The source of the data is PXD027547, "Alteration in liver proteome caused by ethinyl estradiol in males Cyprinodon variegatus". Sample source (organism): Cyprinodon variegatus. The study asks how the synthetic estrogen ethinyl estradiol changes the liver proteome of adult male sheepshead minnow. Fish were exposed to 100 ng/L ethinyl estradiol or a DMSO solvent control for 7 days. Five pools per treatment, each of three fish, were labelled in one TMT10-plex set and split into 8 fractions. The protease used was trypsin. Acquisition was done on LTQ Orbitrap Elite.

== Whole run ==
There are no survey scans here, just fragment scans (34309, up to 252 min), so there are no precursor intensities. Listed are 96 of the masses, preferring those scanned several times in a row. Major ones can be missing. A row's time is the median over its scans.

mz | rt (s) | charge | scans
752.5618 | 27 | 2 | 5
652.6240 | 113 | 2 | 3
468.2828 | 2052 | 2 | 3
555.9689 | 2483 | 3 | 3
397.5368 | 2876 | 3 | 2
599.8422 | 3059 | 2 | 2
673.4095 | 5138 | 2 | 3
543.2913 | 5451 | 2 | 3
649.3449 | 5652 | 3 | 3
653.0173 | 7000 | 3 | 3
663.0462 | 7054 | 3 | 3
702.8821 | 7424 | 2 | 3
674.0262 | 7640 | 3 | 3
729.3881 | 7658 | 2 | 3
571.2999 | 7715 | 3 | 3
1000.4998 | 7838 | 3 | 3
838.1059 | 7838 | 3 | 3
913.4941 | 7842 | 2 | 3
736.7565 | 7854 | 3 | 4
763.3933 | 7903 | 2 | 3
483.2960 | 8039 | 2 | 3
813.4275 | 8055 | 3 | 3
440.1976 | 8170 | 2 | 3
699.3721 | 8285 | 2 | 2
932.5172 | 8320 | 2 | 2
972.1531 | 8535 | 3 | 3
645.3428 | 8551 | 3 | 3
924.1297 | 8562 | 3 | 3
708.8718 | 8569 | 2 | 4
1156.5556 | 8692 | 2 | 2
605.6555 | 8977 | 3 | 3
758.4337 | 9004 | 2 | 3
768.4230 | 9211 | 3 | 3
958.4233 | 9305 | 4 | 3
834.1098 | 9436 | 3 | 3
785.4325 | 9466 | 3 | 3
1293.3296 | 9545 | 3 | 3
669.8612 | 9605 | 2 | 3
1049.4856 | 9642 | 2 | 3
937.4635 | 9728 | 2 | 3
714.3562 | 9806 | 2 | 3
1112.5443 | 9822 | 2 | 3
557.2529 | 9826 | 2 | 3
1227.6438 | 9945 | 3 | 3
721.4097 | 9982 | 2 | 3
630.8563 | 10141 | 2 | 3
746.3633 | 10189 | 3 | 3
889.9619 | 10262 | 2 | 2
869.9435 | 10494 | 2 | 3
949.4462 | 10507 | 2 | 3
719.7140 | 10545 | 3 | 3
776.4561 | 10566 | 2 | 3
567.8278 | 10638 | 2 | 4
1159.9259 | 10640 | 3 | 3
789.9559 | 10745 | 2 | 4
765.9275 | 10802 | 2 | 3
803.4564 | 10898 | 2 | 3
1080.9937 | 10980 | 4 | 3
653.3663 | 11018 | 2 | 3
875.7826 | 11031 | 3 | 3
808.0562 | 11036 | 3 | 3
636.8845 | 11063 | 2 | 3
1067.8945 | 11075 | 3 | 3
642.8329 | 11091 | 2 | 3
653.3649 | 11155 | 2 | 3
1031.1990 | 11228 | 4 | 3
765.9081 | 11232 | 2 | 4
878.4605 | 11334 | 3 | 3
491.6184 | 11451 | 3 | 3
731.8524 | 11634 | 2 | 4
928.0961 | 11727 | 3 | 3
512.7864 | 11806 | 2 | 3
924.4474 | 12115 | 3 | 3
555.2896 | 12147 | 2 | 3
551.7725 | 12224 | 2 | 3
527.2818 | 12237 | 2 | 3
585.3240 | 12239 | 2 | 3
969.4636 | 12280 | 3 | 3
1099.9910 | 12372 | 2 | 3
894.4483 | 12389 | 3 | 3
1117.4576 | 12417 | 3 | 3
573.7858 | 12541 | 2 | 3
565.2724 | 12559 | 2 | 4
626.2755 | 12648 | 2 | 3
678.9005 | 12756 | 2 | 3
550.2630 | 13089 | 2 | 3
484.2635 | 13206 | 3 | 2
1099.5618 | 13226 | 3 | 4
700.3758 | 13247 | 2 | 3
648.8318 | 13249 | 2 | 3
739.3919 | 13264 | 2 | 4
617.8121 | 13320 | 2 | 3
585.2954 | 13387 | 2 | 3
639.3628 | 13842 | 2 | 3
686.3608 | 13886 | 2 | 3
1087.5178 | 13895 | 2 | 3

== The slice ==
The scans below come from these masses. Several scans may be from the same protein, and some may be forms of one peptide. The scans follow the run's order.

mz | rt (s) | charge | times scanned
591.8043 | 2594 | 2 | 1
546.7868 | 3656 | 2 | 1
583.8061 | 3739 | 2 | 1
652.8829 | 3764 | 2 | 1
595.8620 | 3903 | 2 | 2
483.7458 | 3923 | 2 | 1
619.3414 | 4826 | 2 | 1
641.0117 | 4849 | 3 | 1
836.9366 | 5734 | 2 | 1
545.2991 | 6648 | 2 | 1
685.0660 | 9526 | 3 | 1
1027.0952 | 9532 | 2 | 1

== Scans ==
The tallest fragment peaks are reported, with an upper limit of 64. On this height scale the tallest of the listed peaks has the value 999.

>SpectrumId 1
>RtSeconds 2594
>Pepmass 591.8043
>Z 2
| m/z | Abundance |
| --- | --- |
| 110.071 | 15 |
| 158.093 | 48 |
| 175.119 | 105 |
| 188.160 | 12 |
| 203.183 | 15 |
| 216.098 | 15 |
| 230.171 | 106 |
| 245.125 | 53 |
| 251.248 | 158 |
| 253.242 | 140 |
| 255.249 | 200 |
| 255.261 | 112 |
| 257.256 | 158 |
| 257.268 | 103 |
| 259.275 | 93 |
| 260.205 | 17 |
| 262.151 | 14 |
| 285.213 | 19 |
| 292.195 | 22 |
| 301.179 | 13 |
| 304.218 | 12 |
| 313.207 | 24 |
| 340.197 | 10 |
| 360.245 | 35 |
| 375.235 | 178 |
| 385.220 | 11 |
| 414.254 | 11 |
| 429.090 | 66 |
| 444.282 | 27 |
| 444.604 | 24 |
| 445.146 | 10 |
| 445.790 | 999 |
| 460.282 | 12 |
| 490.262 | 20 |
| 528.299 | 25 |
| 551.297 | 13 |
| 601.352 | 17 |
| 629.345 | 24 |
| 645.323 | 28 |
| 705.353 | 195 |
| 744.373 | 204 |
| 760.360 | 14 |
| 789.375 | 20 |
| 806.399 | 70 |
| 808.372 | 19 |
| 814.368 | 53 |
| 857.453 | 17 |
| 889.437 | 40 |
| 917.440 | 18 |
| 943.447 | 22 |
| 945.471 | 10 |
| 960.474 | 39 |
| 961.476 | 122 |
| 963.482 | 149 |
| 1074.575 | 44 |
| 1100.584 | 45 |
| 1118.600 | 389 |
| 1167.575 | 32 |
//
Putative IDs:
- [+229.1629]-M[+15.9949]TNTDLSR, probability 99%
Protein: Ribosomal protein L4 (A0A3Q2CHN4)
Assigned peaks: 175.119 (y1), 262.151 (y2), 375.235 (y3), 490.262 (y4), 705.353 (y6), 806.399 (y7), 808.372 (b5), 158.093 (y1-NH3), 245.125 (y2-NH3), 789.375 (y7-NH3), 414.254 (b2-CH4SO), 528.299 (b3-CH4SO), 629.345 (b4-CH4SO), 744.373 (b5-CH4SO), 857.453 (b6-CH4SO), 230.171 (tag ion)

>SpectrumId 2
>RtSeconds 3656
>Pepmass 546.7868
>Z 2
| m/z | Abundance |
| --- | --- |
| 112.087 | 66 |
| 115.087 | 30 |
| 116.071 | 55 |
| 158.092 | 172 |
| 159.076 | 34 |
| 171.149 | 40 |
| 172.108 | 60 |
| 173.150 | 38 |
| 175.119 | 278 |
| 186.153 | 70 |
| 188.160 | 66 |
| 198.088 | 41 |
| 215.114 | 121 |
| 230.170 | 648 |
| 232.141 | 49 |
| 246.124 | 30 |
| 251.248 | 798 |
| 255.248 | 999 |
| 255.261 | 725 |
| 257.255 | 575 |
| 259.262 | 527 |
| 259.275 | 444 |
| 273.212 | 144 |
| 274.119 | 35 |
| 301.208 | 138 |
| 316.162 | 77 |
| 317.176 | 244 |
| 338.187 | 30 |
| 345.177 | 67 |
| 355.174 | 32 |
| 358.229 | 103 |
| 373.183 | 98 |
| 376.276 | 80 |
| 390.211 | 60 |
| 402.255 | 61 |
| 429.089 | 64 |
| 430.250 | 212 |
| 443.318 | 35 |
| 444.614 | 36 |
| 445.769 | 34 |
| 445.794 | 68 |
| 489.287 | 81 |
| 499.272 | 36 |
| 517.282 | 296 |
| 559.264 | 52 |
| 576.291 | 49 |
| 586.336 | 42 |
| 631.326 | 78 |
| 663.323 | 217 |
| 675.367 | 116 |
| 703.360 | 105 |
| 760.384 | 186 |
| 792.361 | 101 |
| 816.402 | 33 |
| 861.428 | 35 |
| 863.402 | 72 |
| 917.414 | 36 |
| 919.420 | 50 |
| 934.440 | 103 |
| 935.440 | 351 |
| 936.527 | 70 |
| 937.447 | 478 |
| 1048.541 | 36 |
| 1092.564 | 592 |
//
Putative IDs:
- [+229.1629]-AESWGTGR, probability 99%
Protein: Ribosomal protein L4 (A0A3Q2CHN4)
Assigned peaks: 175.119 (y1), 232.141 (y2), 390.211 (y4), 576.291 (y5), 663.323 (y6), 792.361 (y7), 301.208 (b1), 430.250 (b2), 517.282 (b3), 703.360 (b4), 760.384 (b5), 861.428 (b6), 158.092 (y1-NH3), 215.114 (y2-NH3), 316.162 (y3-NH3), 373.183 (y4-NH3), 559.264 (y5-NH3), 499.272 (b3-H2O), 273.212 (a1), 402.255 (a2), 489.287 (a3), 675.367 (a4), 1092.564 (precursor), 112.087 (immonium R-NH3), 230.170 (tag ion)

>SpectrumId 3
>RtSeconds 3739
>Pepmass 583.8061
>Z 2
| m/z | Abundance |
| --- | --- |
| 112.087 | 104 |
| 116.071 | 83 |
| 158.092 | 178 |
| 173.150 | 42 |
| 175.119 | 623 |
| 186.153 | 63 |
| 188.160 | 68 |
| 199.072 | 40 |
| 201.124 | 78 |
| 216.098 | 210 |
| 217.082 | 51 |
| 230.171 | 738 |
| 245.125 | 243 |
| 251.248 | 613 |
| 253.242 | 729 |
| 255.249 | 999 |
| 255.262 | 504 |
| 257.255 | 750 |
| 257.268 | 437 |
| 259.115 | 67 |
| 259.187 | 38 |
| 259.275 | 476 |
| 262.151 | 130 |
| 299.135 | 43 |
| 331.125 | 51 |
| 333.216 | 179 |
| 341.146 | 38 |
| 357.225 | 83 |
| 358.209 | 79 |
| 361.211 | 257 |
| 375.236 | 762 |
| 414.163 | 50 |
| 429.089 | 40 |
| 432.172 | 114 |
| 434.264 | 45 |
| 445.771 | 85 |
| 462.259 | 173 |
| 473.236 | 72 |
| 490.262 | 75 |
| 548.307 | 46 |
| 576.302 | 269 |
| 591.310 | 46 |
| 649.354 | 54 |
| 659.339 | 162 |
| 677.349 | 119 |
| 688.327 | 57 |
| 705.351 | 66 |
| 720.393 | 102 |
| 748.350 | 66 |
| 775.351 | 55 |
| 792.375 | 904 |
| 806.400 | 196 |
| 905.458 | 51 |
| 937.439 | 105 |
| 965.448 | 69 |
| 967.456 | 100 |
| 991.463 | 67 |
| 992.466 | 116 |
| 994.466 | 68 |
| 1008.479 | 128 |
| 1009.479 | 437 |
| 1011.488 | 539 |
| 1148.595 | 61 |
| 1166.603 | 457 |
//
Relative to scan 1, this peptide measures about 16.00 Da lighter. Recurring here: that scan's y1, y2, y3, y4, y6 and y7. Moved by the same mass: that scan's b5 to 792.375.
Putative IDs:
- [+229.1629]-MTNTDLSR, probability 99%
Protein: Ribosomal protein L4 (A0A3Q2CHN4)
Assigned peaks: 175.119 (y1), 262.151 (y2), 375.236 (y3), 490.262 (y4), 591.310 (y5), 705.351 (y6), 806.400 (y7), 361.211 (b1), 462.259 (b2), 576.302 (b3), 677.349 (b4), 792.375 (b5), 905.458 (b6), 158.092 (y1-NH3), 245.125 (y2-NH3), 357.225 (y3-H2O), 358.209 (y3-NH3), 473.236 (y4-NH3), 688.327 (y6-NH3), 659.339 (b4-H2O), 775.351 (b5-NH3), 333.216 (a1), 434.264 (a2), 548.307 (a3), 649.354 (a4), 1166.603 (precursor), 331.125 (internal NTD), 432.172 (internal TNTD), 112.087 (immonium R-NH3), 230.171 (tag ion)

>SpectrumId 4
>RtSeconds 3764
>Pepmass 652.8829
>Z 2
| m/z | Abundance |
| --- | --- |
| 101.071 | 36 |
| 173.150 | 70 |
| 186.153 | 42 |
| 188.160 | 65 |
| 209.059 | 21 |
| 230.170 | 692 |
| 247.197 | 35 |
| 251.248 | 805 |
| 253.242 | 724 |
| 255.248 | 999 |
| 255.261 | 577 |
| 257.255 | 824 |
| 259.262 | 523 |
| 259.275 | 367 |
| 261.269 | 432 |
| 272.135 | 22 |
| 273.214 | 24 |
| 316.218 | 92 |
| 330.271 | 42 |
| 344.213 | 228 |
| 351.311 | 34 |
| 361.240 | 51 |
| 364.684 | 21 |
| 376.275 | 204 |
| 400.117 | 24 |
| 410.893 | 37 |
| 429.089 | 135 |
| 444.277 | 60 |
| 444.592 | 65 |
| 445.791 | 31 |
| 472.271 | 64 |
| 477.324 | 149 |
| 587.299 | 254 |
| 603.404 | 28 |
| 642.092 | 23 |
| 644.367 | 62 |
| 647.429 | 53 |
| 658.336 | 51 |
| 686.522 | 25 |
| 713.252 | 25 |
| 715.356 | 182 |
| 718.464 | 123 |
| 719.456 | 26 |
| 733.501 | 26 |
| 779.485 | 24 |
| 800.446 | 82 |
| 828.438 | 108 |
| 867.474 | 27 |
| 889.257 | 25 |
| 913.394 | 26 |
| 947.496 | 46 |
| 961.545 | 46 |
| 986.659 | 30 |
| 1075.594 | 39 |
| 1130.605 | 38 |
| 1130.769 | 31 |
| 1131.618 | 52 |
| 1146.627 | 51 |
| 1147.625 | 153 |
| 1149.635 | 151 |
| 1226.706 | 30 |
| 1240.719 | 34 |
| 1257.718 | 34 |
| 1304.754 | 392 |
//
Putative IDs:
- [+229.1629]-NQDAGLTK[+229.1629], probability 99%
Protein: Ribosomal protein L4 (A0A3Q2CHN4)
Assigned peaks: 376.275 (y1), 477.324 (y2), 647.429 (y4), 718.464 (y5), 961.545 (y7), 344.213 (b1), 472.271 (b2), 587.299 (b3), 658.336 (b4), 715.356 (b5), 828.438 (b6), 316.218 (a1), 444.277 (a2), 800.446 (a6), 644.367 (precursor-NH3 2+), 1304.754 (precursor), 101.071 (immonium Q), 230.170 (tag ion)

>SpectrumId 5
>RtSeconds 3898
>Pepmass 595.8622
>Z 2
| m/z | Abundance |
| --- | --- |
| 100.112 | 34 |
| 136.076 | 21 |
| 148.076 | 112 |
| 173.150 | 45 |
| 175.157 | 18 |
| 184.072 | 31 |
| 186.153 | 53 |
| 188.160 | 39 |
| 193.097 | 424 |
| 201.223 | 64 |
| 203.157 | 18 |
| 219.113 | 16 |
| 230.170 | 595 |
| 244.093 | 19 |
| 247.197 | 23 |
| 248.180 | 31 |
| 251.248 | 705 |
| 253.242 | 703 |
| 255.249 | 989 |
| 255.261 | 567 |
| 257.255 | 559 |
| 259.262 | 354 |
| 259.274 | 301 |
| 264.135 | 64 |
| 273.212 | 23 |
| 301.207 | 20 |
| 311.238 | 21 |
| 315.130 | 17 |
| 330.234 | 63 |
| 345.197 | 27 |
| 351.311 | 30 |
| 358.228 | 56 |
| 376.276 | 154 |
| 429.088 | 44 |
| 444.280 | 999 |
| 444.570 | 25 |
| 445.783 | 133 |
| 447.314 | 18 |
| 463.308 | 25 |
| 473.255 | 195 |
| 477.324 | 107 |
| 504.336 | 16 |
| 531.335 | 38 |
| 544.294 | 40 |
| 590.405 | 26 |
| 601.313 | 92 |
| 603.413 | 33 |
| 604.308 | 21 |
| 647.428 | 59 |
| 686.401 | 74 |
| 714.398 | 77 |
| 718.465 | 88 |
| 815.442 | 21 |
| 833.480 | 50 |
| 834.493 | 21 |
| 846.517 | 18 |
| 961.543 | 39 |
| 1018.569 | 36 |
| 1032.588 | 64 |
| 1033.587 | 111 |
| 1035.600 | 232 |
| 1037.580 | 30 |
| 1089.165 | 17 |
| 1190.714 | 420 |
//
Against scan 4, the neutral mass is about 114.04 Da lighter. The peaks in common include scan 4's y1, y2, y4 and y5. Moved by the same mass: scan 4's b2 to 358.228 (b1 here), b3 to 473.255 (b2 here), b4 to 544.294 (b3 here), b5 to 601.313 (b4 here), b6 to 714.398 (b5 here).
Putative IDs:
- [+229.1629]-QDAGLTK[+229.1629], probability 85%
Protein: Ribosomal protein L4 (A0A3Q2CHN4)
Assigned peaks: 376.276 (y1), 477.324 (y2), 590.405 (y3), 647.428 (y4), 718.465 (y5), 358.228 (b1), 473.255 (b2), 544.294 (b3), 601.313 (b4), 714.398 (b5), 815.442 (b6), 330.234 (a1), 686.401 (a5), 1190.714 (precursor), 230.170 (tag ion)

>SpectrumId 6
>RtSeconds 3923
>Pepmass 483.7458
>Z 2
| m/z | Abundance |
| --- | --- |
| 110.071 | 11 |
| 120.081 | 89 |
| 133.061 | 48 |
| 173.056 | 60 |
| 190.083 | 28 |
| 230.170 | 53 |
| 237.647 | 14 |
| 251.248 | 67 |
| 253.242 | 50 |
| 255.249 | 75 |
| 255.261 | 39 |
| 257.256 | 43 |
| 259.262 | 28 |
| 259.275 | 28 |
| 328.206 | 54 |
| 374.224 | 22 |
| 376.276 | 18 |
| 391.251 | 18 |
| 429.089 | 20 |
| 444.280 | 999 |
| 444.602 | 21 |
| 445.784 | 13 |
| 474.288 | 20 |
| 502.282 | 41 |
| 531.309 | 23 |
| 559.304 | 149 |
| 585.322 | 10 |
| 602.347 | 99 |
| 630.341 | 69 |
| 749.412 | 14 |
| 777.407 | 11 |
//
Putative IDs:
- [+229.1629]-SGQGAFGN, probability 99%
Protein: Ribosomal protein L4 (A0A3Q2CHN4)
Assigned peaks: 133.061 (y1), 190.083 (y2), 374.224 (b2), 502.282 (b3), 559.304 (b4), 630.341 (b5), 777.407 (b6), 173.056 (y2-NH3), 474.288 (a3), 531.309 (a4), 602.347 (a5), 749.412 (a6), 120.081 (immonium F), 230.170 (tag ion)

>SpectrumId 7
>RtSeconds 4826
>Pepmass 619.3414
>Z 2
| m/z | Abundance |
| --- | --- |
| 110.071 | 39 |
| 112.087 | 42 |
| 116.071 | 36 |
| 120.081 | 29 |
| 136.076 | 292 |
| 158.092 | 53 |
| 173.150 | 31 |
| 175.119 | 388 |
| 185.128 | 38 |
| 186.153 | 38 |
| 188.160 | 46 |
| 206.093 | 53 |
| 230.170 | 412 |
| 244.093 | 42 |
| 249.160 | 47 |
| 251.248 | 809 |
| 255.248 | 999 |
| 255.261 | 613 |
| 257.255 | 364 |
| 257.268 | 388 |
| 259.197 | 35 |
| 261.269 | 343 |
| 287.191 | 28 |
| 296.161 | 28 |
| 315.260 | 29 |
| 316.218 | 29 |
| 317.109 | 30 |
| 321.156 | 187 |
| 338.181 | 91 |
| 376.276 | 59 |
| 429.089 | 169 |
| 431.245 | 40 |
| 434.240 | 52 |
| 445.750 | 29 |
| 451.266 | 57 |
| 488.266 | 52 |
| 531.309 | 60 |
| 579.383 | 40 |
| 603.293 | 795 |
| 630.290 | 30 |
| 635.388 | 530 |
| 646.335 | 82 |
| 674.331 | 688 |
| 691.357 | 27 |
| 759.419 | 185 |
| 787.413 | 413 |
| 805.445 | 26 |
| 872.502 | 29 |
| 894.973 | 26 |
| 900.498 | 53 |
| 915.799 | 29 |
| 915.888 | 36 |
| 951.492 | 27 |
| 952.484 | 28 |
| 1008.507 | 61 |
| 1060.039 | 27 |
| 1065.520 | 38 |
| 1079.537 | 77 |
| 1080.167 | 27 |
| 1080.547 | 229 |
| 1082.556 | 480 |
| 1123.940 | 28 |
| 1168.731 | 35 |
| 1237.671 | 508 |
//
Putative IDs:
- [+229.1629]-GGSGDALLYR, probability 99%
Protein: Cytochrome c oxidase subunit 7A2, mitochondrial (A0A3Q2D398)
Assigned peaks: 175.119 (y1), 338.181 (y2), 451.266 (y3), 635.388 (y5), 951.492 (y9), 287.191 (b1), 431.245 (b3), 488.266 (b4), 603.293 (b5), 674.331 (b6), 787.413 (b7), 900.498 (b8), 158.092 (y1-NH3), 321.156 (y2-NH3), 434.240 (y3-NH3), 259.197 (a1), 316.218 (a2), 646.335 (a6), 759.419 (a7), 872.502 (a8), 1237.671 (precursor), 244.093 (internal GDA), 317.109 (internal GSGD), 112.087 (immonium R-NH3), 136.076 (immonium Y), 230.170 (tag ion)

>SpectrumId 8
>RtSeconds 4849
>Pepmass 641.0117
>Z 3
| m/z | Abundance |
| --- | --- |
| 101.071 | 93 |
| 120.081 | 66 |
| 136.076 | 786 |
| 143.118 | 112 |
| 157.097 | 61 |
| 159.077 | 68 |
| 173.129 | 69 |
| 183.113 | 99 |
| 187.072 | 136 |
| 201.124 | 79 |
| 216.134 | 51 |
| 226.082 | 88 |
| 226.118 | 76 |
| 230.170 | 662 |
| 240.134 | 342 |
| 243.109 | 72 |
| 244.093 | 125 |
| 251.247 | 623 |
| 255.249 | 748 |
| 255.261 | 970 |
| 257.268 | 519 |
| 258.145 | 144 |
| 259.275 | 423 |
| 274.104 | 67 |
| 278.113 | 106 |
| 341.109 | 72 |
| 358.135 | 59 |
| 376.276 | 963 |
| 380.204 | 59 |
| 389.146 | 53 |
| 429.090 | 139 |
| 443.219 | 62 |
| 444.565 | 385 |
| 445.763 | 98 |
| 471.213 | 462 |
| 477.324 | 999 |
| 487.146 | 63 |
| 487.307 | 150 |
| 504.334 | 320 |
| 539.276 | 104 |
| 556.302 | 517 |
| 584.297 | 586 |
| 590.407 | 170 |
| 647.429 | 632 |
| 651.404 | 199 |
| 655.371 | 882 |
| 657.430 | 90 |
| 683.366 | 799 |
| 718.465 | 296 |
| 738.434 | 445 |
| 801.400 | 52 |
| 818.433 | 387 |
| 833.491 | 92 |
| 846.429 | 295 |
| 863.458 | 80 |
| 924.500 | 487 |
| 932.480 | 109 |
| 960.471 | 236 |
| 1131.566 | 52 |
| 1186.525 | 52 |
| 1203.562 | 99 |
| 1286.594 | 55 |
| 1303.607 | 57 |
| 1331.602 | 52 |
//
Relative to scan 4, the neutral mass is about 616.26 Da heavier. Recurring here: scan 4's y1, y2, y4 and y5. Shifted by that mass: that scan's b1 to 960.471 (b8 here), b3 to 1203.562 (b10 here).
Putative IDs:
- RGPC[+57.0215]IVYNQDAGLTK[+229.1629], probability 99%
Protein: Ribosomal protein L4 (A0A3Q2CHN4)
Assigned peaks: 376.276 (y1), 477.324 (y2), 590.407 (y3), 647.429 (y4), 718.465 (y5), 833.491 (y6), 471.213 (b4), 584.297 (b5), 683.366 (b6), 846.429 (b7), 960.471 (b8), 1203.562 (b10), 1186.525 (b10-NH3), 443.219 (a4), 556.302 (a5), 655.371 (a6), 818.433 (a7), 932.480 (a8), 244.093 (internal DAG), 358.135 (internal NQD), 101.071 (immonium Q), 136.076 (immonium Y), 230.170 (tag ion)

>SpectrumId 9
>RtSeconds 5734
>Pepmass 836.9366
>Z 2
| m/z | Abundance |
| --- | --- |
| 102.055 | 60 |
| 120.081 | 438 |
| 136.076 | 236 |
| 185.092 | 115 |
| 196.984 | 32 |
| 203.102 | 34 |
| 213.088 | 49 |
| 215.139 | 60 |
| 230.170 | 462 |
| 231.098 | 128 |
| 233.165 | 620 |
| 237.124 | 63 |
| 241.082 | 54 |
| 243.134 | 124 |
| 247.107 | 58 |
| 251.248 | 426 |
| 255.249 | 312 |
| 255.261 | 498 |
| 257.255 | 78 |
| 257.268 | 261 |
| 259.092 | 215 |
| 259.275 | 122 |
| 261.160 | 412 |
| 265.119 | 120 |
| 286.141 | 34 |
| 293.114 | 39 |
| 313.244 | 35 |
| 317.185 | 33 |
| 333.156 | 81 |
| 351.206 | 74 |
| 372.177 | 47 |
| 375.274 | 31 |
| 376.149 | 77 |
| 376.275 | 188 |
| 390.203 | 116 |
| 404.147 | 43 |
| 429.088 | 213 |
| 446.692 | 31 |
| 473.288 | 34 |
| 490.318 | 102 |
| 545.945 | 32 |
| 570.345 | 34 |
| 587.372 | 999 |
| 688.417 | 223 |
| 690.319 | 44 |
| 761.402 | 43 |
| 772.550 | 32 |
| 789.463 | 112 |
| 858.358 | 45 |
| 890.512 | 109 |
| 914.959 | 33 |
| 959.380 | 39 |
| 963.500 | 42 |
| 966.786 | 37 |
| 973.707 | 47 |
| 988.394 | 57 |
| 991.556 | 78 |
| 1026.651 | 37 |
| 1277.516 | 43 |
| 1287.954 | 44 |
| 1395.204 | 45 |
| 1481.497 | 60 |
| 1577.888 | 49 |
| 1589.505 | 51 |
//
Putative IDs:
- FLEEYTTTTPNK[+229.1629], probability 99%
Protein: Dolichyl-diphosphooligosaccharide--protein glycosyltransferase subunit DAD1 (A0A3Q2CPQ4)
Assigned peaks: 376.275 (y1), 490.318 (y2), 587.372 (y3), 688.417 (y4), 789.463 (y5), 890.512 (y6), 991.556 (y7), 261.160 (b2), 390.203 (b3), 473.288 (y2-NH3), 570.345 (y3-NH3), 233.165 (a2), 185.092 (internal TT-H2O), 203.102 (internal TT), 215.139 (internal LE-CO), 231.098 (internal EE-CO), 237.124 (internal YT-CO), 241.082 (internal EE-H2O), 243.134 (internal LE), 247.107 (internal YT-H2O), 259.092 (internal EE), 265.119 (internal YT), 293.114 (internal EY), 372.177 (internal LEE), 102.055 (immonium E), 120.081 (immonium F), 136.076 (immonium Y), 230.170 (tag ion)

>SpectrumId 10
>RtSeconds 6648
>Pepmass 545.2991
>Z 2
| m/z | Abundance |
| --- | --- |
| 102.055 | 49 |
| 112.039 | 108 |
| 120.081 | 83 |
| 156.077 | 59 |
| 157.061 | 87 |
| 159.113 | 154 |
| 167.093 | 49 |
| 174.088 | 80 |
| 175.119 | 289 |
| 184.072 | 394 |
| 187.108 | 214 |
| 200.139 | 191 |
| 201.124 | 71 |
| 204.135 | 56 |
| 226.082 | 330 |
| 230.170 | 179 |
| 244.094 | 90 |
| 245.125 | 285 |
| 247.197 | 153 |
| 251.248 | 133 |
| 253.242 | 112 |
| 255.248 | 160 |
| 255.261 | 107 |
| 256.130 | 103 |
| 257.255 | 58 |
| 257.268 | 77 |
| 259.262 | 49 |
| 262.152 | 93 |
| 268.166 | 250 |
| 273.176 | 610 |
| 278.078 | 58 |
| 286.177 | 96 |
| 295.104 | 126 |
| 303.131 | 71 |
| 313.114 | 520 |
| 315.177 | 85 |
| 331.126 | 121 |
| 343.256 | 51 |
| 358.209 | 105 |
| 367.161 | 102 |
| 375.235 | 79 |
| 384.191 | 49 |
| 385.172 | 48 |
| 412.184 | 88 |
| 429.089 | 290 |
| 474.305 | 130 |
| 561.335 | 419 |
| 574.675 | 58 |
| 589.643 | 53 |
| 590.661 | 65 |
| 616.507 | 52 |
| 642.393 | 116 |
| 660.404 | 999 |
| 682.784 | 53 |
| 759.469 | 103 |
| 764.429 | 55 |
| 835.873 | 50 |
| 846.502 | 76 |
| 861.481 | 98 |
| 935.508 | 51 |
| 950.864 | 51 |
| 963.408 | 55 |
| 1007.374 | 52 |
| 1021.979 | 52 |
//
Putative IDs:
- [+42.0106]-SNSVVSVISR, probability 99%
Protein: Dolichyl-diphosphooligosaccharide--protein glycosyltransferase subunit DAD1 (A0A3Q2CPQ4)
Assigned peaks: 175.119 (y1), 262.152 (y2), 375.235 (y3), 474.305 (y4), 561.335 (y5), 660.404 (y6), 759.469 (y7), 846.502 (y8), 244.094 (b2), 331.126 (b3), 245.125 (y2-NH3), 358.209 (y3-NH3), 642.393 (y6-H2O), 226.082 (b2-H2O), 313.114 (b3-H2O), 412.184 (b4-H2O), 102.055 (a1), 303.131 (a3), 159.113 (internal SV-CO), 187.108 (internal SV), 201.124 (internal IS), 268.166 (internal SVV-H2O), 286.177 (internal SVV)

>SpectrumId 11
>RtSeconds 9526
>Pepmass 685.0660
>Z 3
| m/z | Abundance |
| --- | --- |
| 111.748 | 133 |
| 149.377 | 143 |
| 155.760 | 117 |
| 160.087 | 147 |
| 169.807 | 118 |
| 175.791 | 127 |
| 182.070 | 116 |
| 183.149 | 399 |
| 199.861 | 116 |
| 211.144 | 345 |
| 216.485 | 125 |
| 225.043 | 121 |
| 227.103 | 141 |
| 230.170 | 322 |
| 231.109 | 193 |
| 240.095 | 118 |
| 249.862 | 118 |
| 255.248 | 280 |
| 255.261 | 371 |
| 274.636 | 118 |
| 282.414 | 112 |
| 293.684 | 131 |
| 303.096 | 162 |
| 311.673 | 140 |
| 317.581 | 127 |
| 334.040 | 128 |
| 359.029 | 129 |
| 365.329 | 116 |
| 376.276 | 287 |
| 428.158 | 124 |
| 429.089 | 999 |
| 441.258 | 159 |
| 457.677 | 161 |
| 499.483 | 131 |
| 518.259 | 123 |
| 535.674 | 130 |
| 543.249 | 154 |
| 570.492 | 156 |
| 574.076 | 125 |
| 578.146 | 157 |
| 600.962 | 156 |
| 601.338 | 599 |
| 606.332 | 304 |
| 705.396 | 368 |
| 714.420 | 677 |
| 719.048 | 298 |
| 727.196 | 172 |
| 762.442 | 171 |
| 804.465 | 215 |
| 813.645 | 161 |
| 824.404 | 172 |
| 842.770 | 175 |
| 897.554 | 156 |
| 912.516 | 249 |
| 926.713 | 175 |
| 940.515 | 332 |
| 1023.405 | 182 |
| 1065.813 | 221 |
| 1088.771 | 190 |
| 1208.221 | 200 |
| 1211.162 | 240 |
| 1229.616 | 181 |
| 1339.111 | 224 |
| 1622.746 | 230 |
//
Putative IDs:
- [+229.1629]-IEEIPEVPLVVDDK[+229.1629], probability 99%
Protein: Ribosomal protein L4 (A0A3Q2CHN4)
Assigned peaks: 376.276 (y1), 606.332 (y3), 705.396 (y4), 804.465 (y5), 601.338 (b3), 714.420 (b4), 940.515 (b6), 912.516 (a6), 230.170 (tag ion)

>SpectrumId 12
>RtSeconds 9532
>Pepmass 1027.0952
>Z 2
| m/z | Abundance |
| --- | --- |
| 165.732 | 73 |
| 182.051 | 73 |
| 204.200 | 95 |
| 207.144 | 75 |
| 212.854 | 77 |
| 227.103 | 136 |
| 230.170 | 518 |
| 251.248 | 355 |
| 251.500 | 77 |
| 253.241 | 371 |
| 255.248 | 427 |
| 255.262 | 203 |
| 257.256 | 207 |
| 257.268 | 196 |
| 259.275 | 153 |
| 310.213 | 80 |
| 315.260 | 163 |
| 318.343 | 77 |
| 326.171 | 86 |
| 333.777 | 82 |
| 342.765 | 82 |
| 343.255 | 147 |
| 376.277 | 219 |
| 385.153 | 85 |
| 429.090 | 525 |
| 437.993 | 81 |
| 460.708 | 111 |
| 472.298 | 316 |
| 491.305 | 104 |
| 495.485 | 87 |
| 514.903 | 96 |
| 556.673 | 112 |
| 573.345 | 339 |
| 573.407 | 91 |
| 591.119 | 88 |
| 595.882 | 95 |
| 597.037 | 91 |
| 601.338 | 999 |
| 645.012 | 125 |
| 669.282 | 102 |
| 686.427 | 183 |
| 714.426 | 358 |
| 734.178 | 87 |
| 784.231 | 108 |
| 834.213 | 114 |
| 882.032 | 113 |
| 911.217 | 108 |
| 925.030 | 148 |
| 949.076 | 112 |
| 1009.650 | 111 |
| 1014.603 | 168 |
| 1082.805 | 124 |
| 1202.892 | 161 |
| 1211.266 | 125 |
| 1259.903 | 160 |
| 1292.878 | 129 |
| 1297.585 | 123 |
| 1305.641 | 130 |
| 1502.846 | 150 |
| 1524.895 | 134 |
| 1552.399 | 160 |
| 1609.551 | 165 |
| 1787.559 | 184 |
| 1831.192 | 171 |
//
The same neutral mass as scan 11, in a different charge state and at about the same time. Shared peaks include scan 11's b3, b4 and y1.
Putative IDs:
- [+229.1629]-IEEIPEVPLVVDDK[+229.1629], probability 99%
Protein: Ribosomal protein L4 (A0A3Q2CHN4)
Assigned peaks: 376.277 (y1), 491.305 (y2), 1014.603 (y7), 343.255 (b1), 472.298 (b2), 601.338 (b3), 714.426 (b4), 315.260 (a1), 573.345 (a3), 686.427 (a4), 310.213 (internal VPL), 326.171 (internal PEV), 230.170 (tag ion)

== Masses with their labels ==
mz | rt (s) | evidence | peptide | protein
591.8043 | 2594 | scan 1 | [+229.1629]-M[+15.9949]TNTDLSR | Ribosomal protein L4 (A0A3Q2CHN4)
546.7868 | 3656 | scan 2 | [+229.1629]-AESWGTGR | Ribosomal protein L4 (A0A3Q2CHN4)
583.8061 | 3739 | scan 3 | [+229.1629]-MTNTDLSR | Ribosomal protein L4 (A0A3Q2CHN4)
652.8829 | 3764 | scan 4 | [+229.1629]-NQDAGLTK[+229.1629] | Ribosomal protein L4 (A0A3Q2CHN4)
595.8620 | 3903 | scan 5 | [+229.1629]-QDAGLTK[+229.1629] | Ribosomal protein L4 (A0A3Q2CHN4)
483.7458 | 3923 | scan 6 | [+229.1629]-SGQGAFGN | Ribosomal protein L4 (A0A3Q2CHN4)
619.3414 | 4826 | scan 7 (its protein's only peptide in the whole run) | [+229.1629]-GGSGDALLYR | Cytochrome c oxidase subunit 7A2, mitochondrial (A0A3Q2D398) (rests on one peptide)
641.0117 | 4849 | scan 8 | RGPC[+57.0215]IVYNQDAGLTK[+229.1629] | Ribosomal protein L4 (A0A3Q2CHN4)
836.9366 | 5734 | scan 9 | FLEEYTTTTPNK[+229.1629] | Dolichyl-diphosphooligosaccharide--protein glycosyltransferase subunit DAD1 (A0A3Q2CPQ4)
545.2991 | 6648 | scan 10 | [+42.0106]-SNSVVSVISR | Dolichyl-diphosphooligosaccharide--protein glycosyltransferase subunit DAD1 (A0A3Q2CPQ4)
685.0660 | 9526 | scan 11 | [+229.1629]-IEEIPEVPLVVDDK[+229.1629] | Ribosomal protein L4 (A0A3Q2CHN4)
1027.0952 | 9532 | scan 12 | [+229.1629]-IEEIPEVPLVVDDK[+229.1629] | Ribosomal protein L4 (A0A3Q2CHN4)

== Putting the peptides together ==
- Scans 1, 2, 3, 4, 5, 6, 8, 11 and 12: 7 peptides of Ribosomal protein L4 (A0A3Q2CHN4). These scans cover residues 77-84, 100-107, 157-170, 218-232 and 297-304 of its 377 residues.
- Scans 9 and 10: 2 peptides of Dolichyl-diphosphooligosaccharide--protein glycosyltransferase subunit DAD1 (A0A3Q2CPQ4). These scans cover residues 2-23 of its 113 residues.